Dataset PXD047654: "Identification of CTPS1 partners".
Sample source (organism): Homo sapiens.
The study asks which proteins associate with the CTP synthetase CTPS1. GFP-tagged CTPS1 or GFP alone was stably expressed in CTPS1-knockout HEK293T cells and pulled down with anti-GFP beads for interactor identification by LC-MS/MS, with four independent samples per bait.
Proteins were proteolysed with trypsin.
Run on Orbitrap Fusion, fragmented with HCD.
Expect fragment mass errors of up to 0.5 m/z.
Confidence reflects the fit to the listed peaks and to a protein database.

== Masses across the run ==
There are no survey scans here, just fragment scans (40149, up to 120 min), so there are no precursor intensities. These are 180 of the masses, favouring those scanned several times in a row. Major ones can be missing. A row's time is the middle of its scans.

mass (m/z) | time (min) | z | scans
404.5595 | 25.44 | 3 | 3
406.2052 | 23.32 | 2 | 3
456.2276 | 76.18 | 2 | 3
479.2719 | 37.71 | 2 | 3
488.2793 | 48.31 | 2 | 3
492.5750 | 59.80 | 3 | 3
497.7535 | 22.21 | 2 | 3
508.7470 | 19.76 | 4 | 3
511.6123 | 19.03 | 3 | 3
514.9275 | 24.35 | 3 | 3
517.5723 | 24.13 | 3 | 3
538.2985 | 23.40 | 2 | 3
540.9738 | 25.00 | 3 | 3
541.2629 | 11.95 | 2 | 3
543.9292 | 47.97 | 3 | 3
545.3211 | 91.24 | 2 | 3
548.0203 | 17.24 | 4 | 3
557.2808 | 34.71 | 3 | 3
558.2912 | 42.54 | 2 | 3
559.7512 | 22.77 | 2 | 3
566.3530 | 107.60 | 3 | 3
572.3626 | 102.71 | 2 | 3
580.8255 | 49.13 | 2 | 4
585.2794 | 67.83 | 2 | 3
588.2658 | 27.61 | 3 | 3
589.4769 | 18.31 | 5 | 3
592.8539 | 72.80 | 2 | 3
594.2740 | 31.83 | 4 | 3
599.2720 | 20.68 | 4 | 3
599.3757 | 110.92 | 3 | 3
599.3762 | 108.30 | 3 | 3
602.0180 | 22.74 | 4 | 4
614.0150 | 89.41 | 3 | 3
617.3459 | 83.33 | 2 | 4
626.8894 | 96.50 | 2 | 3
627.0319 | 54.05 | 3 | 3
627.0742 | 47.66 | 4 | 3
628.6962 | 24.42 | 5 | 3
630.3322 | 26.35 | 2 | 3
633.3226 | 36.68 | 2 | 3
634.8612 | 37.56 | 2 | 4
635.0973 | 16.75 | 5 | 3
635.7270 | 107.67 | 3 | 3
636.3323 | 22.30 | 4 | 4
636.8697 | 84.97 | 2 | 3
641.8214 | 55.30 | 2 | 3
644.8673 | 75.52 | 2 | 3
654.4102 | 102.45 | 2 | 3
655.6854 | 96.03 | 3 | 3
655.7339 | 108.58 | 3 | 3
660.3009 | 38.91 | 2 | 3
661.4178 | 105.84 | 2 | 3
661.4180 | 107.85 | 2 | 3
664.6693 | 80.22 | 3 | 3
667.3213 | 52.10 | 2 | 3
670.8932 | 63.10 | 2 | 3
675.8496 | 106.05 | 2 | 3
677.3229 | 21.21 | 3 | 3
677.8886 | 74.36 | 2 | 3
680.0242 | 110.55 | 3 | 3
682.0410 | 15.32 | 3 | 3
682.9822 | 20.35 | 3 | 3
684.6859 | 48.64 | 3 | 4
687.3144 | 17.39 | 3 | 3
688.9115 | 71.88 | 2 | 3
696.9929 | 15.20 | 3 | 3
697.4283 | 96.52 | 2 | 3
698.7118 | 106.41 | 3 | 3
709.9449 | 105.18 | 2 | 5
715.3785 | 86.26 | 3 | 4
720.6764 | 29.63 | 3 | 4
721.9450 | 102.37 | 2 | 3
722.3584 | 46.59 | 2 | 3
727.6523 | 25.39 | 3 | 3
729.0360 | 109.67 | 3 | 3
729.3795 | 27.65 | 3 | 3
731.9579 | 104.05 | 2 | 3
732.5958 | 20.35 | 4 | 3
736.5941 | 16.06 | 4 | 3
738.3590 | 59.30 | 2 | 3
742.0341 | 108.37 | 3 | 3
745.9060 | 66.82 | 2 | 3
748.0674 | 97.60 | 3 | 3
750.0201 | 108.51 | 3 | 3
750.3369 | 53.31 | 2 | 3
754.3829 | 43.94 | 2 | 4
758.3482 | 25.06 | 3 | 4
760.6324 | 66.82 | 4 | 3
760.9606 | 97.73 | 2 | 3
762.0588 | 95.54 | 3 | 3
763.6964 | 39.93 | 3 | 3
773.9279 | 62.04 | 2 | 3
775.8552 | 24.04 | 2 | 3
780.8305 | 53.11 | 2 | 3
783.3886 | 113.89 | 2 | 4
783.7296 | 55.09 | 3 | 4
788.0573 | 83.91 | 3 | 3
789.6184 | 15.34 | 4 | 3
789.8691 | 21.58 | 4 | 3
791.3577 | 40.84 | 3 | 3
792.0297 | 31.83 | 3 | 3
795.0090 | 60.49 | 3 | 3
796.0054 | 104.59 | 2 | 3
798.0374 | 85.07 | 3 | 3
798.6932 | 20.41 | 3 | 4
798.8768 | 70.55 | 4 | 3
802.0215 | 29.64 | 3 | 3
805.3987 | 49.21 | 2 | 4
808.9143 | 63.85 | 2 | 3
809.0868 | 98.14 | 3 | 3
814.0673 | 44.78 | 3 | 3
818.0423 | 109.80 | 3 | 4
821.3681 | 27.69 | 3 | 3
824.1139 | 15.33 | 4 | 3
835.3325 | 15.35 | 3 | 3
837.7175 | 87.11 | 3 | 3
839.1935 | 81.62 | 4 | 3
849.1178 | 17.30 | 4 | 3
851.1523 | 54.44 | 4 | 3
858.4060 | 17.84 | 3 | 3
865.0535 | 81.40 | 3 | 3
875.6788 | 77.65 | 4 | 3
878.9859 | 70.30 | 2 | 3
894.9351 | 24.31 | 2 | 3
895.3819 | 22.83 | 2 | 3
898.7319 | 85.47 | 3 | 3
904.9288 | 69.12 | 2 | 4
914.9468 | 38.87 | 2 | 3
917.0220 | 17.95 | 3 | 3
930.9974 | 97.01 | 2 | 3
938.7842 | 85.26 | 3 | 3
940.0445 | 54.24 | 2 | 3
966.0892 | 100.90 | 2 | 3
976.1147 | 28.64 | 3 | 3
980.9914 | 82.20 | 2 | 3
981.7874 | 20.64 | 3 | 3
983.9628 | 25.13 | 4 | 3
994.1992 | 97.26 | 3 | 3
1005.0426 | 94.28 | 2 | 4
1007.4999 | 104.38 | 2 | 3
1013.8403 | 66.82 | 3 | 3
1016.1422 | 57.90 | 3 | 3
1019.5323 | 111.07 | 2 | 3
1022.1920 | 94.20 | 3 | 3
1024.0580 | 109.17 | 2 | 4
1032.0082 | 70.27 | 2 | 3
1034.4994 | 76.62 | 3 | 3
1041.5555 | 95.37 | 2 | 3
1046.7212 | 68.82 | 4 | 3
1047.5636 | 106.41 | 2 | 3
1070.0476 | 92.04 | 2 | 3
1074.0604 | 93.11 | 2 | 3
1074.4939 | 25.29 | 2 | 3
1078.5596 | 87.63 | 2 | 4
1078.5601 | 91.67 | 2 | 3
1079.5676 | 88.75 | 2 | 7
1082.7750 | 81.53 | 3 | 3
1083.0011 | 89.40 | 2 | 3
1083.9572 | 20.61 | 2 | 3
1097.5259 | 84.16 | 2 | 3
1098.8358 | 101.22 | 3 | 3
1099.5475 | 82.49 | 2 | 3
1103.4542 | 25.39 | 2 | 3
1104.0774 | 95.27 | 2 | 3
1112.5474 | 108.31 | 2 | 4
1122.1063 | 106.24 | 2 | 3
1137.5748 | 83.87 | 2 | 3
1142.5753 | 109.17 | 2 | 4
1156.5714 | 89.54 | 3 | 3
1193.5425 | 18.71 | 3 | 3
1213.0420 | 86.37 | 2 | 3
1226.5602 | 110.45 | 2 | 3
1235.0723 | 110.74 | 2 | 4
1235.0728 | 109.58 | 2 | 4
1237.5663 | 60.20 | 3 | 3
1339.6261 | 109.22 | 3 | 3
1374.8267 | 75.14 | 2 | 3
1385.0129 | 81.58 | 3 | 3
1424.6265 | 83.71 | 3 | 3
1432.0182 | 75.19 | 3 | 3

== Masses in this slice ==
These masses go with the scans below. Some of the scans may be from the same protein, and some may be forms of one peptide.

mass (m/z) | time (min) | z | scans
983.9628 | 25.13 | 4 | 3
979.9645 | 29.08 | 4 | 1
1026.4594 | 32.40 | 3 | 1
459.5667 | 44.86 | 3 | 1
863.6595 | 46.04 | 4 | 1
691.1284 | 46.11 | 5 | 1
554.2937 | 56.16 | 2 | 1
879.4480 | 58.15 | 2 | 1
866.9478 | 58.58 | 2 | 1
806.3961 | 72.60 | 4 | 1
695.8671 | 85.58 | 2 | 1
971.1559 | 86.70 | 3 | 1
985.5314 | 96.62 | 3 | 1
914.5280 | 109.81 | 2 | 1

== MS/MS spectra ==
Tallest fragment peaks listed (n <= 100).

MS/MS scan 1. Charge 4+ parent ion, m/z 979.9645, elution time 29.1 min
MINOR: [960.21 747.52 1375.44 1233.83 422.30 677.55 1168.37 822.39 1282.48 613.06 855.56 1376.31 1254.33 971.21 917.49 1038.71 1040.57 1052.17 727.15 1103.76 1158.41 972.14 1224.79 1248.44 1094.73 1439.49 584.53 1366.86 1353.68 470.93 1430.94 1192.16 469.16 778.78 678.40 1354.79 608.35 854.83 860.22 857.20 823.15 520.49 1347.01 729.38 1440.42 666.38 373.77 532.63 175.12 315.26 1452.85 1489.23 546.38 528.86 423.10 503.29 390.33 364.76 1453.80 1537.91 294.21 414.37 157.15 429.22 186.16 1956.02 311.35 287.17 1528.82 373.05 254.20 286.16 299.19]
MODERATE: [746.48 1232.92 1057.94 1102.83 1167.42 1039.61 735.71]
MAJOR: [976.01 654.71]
Top candidate: RPQYSNPPVQGEVMEGADNQGAGEQGRPVRQN[+0.9840]MYR
Chance of being right: 0.30
Alternative assignments: RPQYSNPPVQGEVMEGADNQGAGEQGR[+0.9840]PVRQNMYR - 0.25; RPQYSNPPVQGEVMEGADNQGAGEQGRPVRQ[+0.9840]NMYR - 0.10; RPQYSNPPVQGEVMEGADNQGAGEQGRPVR[+0.9840]QNMYR - 0.05
From: Y-box-binding protein 1 (YBX1, P67809), if the peptide is right
What each peak is (first sequence):
mz,ion
175.12,y1
469.16,y3
654.71,y17^3
1102.83,y20^2
735.71,y20^3
778.78,y21^3
1232.92,y22^2
822.39,y22^3
1282.48,y23^2
855.56,y23^3
1375.44,y25^2
917.49,y25^3
960.21,y26^3
1489.23,y27^2
1057.94,y29^3
1254.33,y34^3
254.20,b2
746.48,b6
373.77,b6^2
422.30,b7^2
470.93,b8^2
1039.61,b9
520.49,b9^2
613.06,b11^2
1353.68,b12
677.55,b12^2
1452.85,b13
727.15,b13^2
857.20,b15^2
1956.02,b18
1192.16,b23^2
1366.86,y25-H2O^2
1430.94,y26-H2O^2
729.38,b6-NH3
1167.42,y21^2 or b10
747.52,b6 13C
1040.57,b9 13C
1354.79,b12 13C
1453.80,b13 13C

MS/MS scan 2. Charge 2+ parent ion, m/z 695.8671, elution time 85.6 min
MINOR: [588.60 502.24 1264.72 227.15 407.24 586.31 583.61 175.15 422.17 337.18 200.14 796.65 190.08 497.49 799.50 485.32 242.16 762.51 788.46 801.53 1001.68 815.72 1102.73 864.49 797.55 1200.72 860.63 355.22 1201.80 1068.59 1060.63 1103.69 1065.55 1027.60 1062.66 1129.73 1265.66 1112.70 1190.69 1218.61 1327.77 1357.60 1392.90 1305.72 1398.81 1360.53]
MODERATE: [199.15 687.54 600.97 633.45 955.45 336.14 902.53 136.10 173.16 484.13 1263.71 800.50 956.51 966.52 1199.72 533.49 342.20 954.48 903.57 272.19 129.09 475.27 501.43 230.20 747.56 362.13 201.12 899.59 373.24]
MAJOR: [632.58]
Top candidate: no reliable match

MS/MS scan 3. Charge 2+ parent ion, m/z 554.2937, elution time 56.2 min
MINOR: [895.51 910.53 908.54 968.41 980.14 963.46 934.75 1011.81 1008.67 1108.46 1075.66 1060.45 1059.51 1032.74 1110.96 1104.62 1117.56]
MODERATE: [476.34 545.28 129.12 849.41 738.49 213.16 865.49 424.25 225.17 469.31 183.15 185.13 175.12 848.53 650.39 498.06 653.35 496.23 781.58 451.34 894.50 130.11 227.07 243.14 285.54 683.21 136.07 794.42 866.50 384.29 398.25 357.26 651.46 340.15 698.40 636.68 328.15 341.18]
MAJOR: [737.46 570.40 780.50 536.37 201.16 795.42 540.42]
Top candidate: [+42.0106]-SLQSAQYLR
Chance of being right: 0.85
From: Nonsense-mediated mRNA decay factor SMG7 (SMG7, Q92540)
What each peak is:
mz,ion
175.12,y1
451.34,y3
650.39,y5
737.46,y6
865.49,y7
243.14,b2
225.17,b2-H2O
545.28,precursor-H2O^2
136.07,imm(Y)
738.49,y6 13C
866.50,y7 13C

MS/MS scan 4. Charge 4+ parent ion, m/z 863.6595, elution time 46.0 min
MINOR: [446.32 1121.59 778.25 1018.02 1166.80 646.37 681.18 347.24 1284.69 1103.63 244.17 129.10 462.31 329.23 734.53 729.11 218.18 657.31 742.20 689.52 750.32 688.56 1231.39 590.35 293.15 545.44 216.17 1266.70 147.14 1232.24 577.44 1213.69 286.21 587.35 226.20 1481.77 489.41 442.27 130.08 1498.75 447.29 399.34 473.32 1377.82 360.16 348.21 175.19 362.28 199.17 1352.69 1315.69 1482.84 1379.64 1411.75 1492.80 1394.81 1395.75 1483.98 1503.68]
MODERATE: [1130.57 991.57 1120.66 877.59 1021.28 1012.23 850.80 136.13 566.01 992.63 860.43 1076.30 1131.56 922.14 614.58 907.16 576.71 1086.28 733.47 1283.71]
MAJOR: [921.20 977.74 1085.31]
Top candidate: KDFAPSEKHEQADEDLLSQYENGSSTVVEAK
Chance of being right: 0.99
From: DNA topoisomerase 2-binding protein 1 (TOPBP1, Q92547)
What each peak is:
mz,ion
147.14,y1
218.18,y2
347.24,y3
446.32,y4
545.44,y5
733.47,y7
877.59,y9
991.57,y10
1120.66,y11
1283.71,y12
1411.75,y13
1498.75,y14
850.80,y23^3
244.17,b2
462.31,b4
921.20,b16^2
614.58,b16^3
977.74,b17^2
681.18,b18^3
1085.31,b19^2
1166.80,b20^2
778.25,b20^3
1231.39,b21^2
907.16,b24^3
129.10,y1-H2O
329.23,y3-H2O
860.43,y9-NH3
1103.63,y11-NH3
1481.77,y14-NH3
226.20,b2-H2O
1012.23,b18-H2O^2
1076.30,b19-H2O^2
216.17,a2
646.37,b6 or y6
1021.28,b18^2 or y28^3
136.13,imm(Y)
447.29,y4 13C
734.53,y7 13C
992.63,y10 13C
1121.59,y11 13C
1284.69,y12 13C
1482.84,y14-NH3 13C

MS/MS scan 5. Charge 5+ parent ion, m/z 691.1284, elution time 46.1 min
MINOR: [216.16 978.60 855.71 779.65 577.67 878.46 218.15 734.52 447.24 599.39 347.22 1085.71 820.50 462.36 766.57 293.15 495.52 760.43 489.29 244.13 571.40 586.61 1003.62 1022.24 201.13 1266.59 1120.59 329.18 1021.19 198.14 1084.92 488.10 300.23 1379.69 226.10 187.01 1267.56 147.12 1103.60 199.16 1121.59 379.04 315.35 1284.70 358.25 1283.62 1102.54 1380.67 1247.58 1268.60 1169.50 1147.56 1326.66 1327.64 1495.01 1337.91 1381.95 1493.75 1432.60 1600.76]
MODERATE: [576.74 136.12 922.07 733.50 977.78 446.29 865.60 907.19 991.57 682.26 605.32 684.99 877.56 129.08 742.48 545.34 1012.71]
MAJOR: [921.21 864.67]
Same neutral mass as scan 4, at another charge and at about the same time. Shared peaks include that scan's y3, y4, y5, y7, y9, y10, y11 and y12.
Top candidate: KDFAPSEKHEQADEDLLSQYENGSSTVVEAK
Chance of being right: 0.99
From: DNA topoisomerase 2-binding protein 1 (TOPBP1, Q92547)
What each peak is:
mz,ion
147.12,y1
218.15,y2
347.22,y3
446.29,y4
545.34,y5
733.50,y7
820.50,y8
877.56,y9
991.57,y10
1120.59,y11
1283.62,y12
244.13,b2
462.36,b4
1169.50,b10
684.99,b12^2
742.48,b13^2
864.67,b15^2
576.74,b15^3
921.21,b16^2
977.78,b17^2
1084.92,b19^2
907.19,b24^3
129.08,y1-H2O
201.13,y2-NH3
329.18,y3-H2O
1103.60,y11-NH3
226.10,b2-H2O
855.71,b15-H2O^2
216.16,a2
136.12,imm(Y)
734.52,y7 13C
878.46,y9 13C
1121.59,y11 13C

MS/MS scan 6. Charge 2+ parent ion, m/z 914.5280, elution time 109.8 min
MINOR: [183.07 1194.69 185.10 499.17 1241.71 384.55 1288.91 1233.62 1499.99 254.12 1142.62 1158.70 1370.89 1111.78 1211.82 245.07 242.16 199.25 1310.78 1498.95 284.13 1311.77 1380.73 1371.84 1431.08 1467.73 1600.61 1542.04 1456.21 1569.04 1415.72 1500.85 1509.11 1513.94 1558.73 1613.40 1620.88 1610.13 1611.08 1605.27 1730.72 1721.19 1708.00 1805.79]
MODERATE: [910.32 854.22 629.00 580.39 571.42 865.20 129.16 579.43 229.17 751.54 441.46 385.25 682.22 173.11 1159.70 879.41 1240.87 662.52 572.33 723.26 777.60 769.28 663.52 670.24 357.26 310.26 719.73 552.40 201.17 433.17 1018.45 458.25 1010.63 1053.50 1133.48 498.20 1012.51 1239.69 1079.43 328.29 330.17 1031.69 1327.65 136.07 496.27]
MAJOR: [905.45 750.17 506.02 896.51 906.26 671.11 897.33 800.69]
Top candidate: VETPLEEAIKFLTPLK
Chance of being right: 0.95
From: N-alpha-acetyltransferase 15, NatA auxiliary subunit (NAA15, Q9BXJ9)
What each peak is:
mz,ion
357.26,y3
458.25,y4
571.42,y5
1159.70,y10
580.39,y10^2
1288.91,y11
1498.95,y13
750.17,y13^2
800.69,y14^2
865.20,y15^2
229.17,b2
330.17,b3
1370.89,b12
1569.04,b14
129.16,y1-H2O
242.16,y2-H2O
1142.62,y10-NH3
1239.69,b11-H2O
201.17,a2
905.45,precursor-H2O^2
1371.84,b12 13C

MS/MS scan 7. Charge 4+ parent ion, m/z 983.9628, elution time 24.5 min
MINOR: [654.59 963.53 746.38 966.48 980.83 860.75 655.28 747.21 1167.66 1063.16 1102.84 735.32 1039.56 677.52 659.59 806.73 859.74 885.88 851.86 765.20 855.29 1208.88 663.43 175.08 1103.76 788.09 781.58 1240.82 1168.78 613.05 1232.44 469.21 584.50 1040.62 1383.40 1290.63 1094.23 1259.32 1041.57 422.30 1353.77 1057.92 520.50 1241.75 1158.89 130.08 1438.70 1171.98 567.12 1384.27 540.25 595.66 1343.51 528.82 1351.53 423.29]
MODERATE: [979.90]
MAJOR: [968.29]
Top candidate: RPQYSNPPVQGEVM[+15.9949]EGADNQGAGEQGRPVRQNMYR selected as M+1
Chance of being right: 0.80
From: Y-box-binding protein 1 (YBX1, P67809), if the peptide is right
What each peak is:
mz,ion
175.08,y1
469.21,y3
966.48,y7
654.59,y17^3
1102.84,y20^2
1240.82,y22^2
1383.40,y25^2
746.38,b6
1039.56,b9
1167.66,b10
584.50,b10^2
613.05,b11^2
677.52,b12^2
747.21,b6 13C
1040.62,b9 13C
1168.78,b10 13C

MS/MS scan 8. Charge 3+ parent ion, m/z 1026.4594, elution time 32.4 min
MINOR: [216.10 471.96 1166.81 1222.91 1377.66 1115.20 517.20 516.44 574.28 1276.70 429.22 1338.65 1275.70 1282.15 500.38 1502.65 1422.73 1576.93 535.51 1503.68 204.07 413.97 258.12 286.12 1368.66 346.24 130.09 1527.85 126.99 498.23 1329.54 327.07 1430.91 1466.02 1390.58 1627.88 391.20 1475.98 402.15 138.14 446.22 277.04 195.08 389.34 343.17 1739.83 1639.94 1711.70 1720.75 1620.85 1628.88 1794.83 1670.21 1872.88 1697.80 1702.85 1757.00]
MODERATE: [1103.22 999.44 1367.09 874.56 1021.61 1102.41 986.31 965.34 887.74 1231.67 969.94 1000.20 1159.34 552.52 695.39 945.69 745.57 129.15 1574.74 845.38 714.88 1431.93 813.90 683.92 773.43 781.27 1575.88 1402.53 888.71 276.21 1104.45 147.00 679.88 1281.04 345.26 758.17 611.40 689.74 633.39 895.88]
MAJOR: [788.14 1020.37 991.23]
Top candidate: SKEGDVEEPTDDSLPTTGDAGGREPMEEK selected as M+1
Chance of being right: 0.90
From: General transcription factor 3C polypeptide 4 (GTF3C4, Q9UKN8)
What each peak is:
mz,ion
147.00,y1
276.21,y2
633.39,y5
552.52,y10^2
1275.70,y12
1574.74,y15
788.14,y15^2
945.69,y18^2
1102.41,y21^2
1166.81,y22^2
1281.04,y24^2
1367.09,y26^2
216.10,b2
345.26,b3
402.15,b4
517.20,b5
874.56,b8
695.39,b13^2
1502.65,b14
1222.91,b24^2
1466.02,b28^2
129.15,y1-H2O
500.38,b5-NH3
1020.37,precursor-H2O^3
1503.68,b14 13C
1575.88,y15 13C

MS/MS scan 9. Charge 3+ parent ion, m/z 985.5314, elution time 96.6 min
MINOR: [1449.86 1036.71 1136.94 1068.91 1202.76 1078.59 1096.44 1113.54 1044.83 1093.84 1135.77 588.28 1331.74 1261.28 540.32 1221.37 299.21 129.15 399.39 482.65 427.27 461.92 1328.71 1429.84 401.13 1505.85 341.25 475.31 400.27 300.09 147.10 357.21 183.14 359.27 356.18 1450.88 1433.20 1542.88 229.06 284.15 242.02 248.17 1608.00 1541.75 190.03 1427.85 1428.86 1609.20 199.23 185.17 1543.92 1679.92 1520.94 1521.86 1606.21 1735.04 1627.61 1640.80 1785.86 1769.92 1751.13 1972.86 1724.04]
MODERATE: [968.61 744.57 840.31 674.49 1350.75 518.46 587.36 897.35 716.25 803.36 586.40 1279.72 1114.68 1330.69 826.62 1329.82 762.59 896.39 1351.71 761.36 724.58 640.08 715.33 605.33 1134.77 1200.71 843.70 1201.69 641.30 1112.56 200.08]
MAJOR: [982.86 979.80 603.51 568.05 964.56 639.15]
Top candidate: RIEPLSPELVAAASAVADSLPFDKQTTK
Chance of being right: 0.99
From: Small ribosomal subunit protein mS31 (MRPS31, Q92665)
What each peak is:
mz,ion
147.10,y1
248.17,y2
605.33,y5
964.56,y8
1279.72,y11
1350.75,y12
1449.86,y13
1520.94,y14
761.36,y14^2
1608.00,y15
840.31,y16^2
399.39,b3
200.08,b3^2
461.92,b8^2
518.46,b9^2
1134.77,b10
568.05,b10^2
603.51,b11^2
639.15,b12^2
674.49,b13^2
1505.85,b15
803.36,b16^2
1044.83,b21^2
587.36,y5-H2O
1221.37,y24-H2O^2
1329.82,b13-H2O
1330.69,b13-NH3
744.57,b15-H2O^2
129.15,a1 or y1-H2O
979.80,precursor-H2O^3
588.28,y5-H2O 13C
1135.77,b10 13C
1331.74,b13-NH3 13C
1351.71,y12 13C
1450.88,y13 13C
1521.86,y14 13C

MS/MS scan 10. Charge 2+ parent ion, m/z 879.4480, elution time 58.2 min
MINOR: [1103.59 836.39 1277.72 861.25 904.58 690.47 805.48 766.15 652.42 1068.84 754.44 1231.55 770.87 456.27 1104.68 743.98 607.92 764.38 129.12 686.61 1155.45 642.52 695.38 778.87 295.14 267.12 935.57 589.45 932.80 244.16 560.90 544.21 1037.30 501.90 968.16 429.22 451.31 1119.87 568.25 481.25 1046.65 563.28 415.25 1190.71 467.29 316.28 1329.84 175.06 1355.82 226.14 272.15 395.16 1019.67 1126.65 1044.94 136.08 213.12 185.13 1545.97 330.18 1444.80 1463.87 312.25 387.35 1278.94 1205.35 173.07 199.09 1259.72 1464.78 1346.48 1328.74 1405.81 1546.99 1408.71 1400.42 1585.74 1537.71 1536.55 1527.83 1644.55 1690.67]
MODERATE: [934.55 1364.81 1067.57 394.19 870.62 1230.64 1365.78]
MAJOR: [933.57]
Top candidate: M[+15.9949]FVSSSGLPPSPVPSPR
Chance of being right: 0.99
From: PABIR family member 2 (PABIR2, Q7Z309)
What each peak is:
mz,ion
175.06,y1
272.15,y2
456.27,y4
652.42,y6
836.39,y8
933.57,y9
467.29,y9^2
1046.65,y10
1103.59,y11
1190.71,y12
1277.72,y13
1364.81,y14
1463.87,y15
295.14,b2
394.19,b3
481.25,b4
568.25,b5
1019.67,b10
1259.72,y13-H2O
267.12,a2
870.62,precursor-H2O^2
934.55,y9 13C
1104.68,y11 13C
1365.78,y14 13C
1464.78,y15 13C

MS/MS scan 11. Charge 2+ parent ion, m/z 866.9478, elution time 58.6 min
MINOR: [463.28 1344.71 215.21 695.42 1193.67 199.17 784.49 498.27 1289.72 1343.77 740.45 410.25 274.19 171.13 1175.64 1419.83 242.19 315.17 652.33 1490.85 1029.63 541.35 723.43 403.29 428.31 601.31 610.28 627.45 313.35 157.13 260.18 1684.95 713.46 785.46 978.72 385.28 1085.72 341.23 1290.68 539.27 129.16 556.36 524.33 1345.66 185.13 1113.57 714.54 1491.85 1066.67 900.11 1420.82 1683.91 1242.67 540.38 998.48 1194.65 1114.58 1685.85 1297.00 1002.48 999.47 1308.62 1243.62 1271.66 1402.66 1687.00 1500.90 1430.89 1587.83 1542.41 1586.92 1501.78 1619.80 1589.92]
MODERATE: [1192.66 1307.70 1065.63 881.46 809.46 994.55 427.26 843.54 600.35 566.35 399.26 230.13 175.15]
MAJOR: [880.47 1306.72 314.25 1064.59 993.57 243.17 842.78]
Top candidate: IEAINQAIANEYEVR
Chance of being right: 0.99
From: Protein FAM98A (FAM98A, Q8NCA5)
What each peak is:
mz,ion
175.15,y1
274.19,y2
403.29,y3
566.35,y4
695.42,y5
809.46,y6
880.47,y7
993.57,y8
1064.59,y9
1192.66,y10
1306.72,y11
1419.83,y12
1490.85,y13
1619.80,y14
243.17,b2
314.25,b3
427.26,b4
541.35,b5
740.45,b7
157.13,y1-H2O
385.28,y3-H2O
1175.64,y10-NH3
1289.72,y11-NH3
1402.66,y12-NH3
410.25,b4-NH3
524.33,b5-NH3
652.33,b6-NH3
723.43,b7-NH3
215.21,a2
399.26,a4
428.31,b4 13C
881.46,y7 13C
994.55,y8 13C
1065.63,y9 13C
1193.67,y10 13C
1290.68,y11-NH3 13C
1307.70,y11 13C
1420.82,y12 13C
1491.85,y13 13C

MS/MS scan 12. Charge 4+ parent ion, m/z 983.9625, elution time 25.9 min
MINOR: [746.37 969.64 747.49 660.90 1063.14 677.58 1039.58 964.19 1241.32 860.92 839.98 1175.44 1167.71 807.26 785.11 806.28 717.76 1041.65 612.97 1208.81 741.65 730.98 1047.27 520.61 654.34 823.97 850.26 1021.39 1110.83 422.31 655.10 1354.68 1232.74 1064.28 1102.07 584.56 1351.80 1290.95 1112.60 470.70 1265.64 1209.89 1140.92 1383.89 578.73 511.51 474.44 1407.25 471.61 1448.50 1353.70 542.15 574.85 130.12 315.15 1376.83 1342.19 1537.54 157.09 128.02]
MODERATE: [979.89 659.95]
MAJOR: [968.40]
Top candidate: RPQYSNPPVQGEVMEGADNQGAGEQGRPVRQN[+0.9840]M[+15.9949]YR
Chance of being right: 0.15
Alternative assignments: RPQYSNPPVQGEVMEGADNQGAGEQGRPVRQNM[+15.9949]YR selected as M+1 - 0.15; RPQYSNPPVQGEVMEGADNQGAGEQGRPVRQ[+0.9840]NM[+15.9949]YR - 0.15; RPQYSNPPVQGEVMEGADNQGAGEQGR[+0.9840]PVRQNM[+15.9949]YR - 0.10
From: Y-box-binding protein 1 (YBX1, P67809), if the peptide is right
What each peak is (first sequence):
mz,ion
839.98,y14^2
659.95,y17^3
1047.27,y18^2
1175.44,y21^2
1241.32,y22^2
1290.95,y23^2
860.92,y23^3
1383.89,y25^2
746.37,b6
422.31,b7^2
470.70,b8^2
1039.58,b9
1167.71,b10
584.56,b10^2
612.97,b11^2
1353.70,b12
677.58,b12^2
1102.07,y20-H2O^2
979.89,precursor-H2O^4
747.49,b6 13C

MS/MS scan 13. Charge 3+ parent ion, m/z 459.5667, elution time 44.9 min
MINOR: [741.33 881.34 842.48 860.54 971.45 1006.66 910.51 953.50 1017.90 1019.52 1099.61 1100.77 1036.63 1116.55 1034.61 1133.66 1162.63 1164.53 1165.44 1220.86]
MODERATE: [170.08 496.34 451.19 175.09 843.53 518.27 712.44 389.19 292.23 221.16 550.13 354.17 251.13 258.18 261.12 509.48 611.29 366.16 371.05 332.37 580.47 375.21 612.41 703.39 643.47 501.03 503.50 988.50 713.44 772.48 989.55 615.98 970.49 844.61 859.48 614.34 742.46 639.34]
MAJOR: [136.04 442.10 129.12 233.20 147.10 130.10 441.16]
Top candidate: KQNNMKDEEIK
Chance of being right: 0.95
From: Isoform 3 of Kinesin-like protein KIF1B (KIF1B, O60333-3)
What each peak is:
mz,ion
147.10,y1
389.19,y3
518.27,y4
1006.66,y8
371.05,b3
859.48,b7
988.50,b8
354.17,b3-NH3
970.49,b8-H2O
1099.61,b9-H2O
129.12,y1-H2O or b2^2
615.98,b10^2 or y10-H2O^2
860.54,b7 13C
971.45,b8-H2O 13C

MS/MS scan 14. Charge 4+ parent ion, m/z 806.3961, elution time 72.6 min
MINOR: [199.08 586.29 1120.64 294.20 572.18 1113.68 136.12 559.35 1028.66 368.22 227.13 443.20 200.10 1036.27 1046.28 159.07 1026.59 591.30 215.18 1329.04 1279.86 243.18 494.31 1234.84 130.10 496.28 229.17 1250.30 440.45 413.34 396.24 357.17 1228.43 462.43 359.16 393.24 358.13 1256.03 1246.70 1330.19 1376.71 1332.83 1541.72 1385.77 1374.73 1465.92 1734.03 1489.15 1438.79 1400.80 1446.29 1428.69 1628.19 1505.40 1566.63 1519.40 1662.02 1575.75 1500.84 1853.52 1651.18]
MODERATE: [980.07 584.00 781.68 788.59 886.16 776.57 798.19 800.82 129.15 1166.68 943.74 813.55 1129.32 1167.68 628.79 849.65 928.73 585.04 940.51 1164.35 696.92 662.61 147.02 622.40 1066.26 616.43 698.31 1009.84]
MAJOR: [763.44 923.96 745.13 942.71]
Top candidate: unknown

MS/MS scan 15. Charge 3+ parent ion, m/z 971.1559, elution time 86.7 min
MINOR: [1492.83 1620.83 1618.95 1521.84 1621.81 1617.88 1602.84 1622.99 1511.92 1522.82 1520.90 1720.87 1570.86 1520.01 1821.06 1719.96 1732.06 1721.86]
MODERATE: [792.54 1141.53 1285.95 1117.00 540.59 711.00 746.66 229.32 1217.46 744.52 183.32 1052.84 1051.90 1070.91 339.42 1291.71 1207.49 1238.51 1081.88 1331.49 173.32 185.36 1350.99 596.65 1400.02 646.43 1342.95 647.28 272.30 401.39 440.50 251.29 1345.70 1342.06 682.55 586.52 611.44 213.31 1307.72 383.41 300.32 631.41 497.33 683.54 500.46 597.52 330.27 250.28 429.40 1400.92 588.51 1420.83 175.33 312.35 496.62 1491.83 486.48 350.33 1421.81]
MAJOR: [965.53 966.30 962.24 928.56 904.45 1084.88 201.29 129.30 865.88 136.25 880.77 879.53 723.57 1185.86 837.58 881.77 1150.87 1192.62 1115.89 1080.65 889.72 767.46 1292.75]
Top candidate: no reliable match

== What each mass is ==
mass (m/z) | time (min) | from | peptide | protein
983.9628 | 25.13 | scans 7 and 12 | RPQYSNPPVQGEVM[+15.9949]EGADNQGAGEQGRPVRQNMYR selected as M+1 (uncertain) | YBX1, if the peptide is right
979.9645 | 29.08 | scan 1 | RPQYSNPPVQGEVMEGADNQGAGEQGRPVRQN[+0.9840]MYR (only a guess) | YBX1, if the peptide is right
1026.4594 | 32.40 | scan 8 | SKEGDVEEPTDDSLPTTGDAGGREPMEEK selected as M+1 | GTF3C4
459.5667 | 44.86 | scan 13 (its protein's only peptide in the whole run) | KQNNMKDEEIK | KIF1B (rests on one peptide)
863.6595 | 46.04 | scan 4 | KDFAPSEKHEQADEDLLSQYENGSSTVVEAK | TOPBP1
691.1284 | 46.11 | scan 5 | KDFAPSEKHEQADEDLLSQYENGSSTVVEAK | TOPBP1
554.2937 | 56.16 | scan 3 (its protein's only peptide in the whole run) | [+42.0106]-SLQSAQYLR | SMG7 (rests on one peptide)
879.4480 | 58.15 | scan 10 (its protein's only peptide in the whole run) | M[+15.9949]FVSSSGLPPSPVPSPR | PABIR2 (rests on one peptide)
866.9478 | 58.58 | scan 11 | IEAINQAIANEYEVR | FAM98A
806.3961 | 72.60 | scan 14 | unassigned | -
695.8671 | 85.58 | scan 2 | unassigned | -
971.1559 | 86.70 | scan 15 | unassigned | -
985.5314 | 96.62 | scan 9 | RIEPLSPELVAAASAVADSLPFDKQTTK | MRPS31
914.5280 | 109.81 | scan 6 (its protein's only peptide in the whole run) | VETPLEEAIKFLTPLK | NAA15 (rests on one peptide)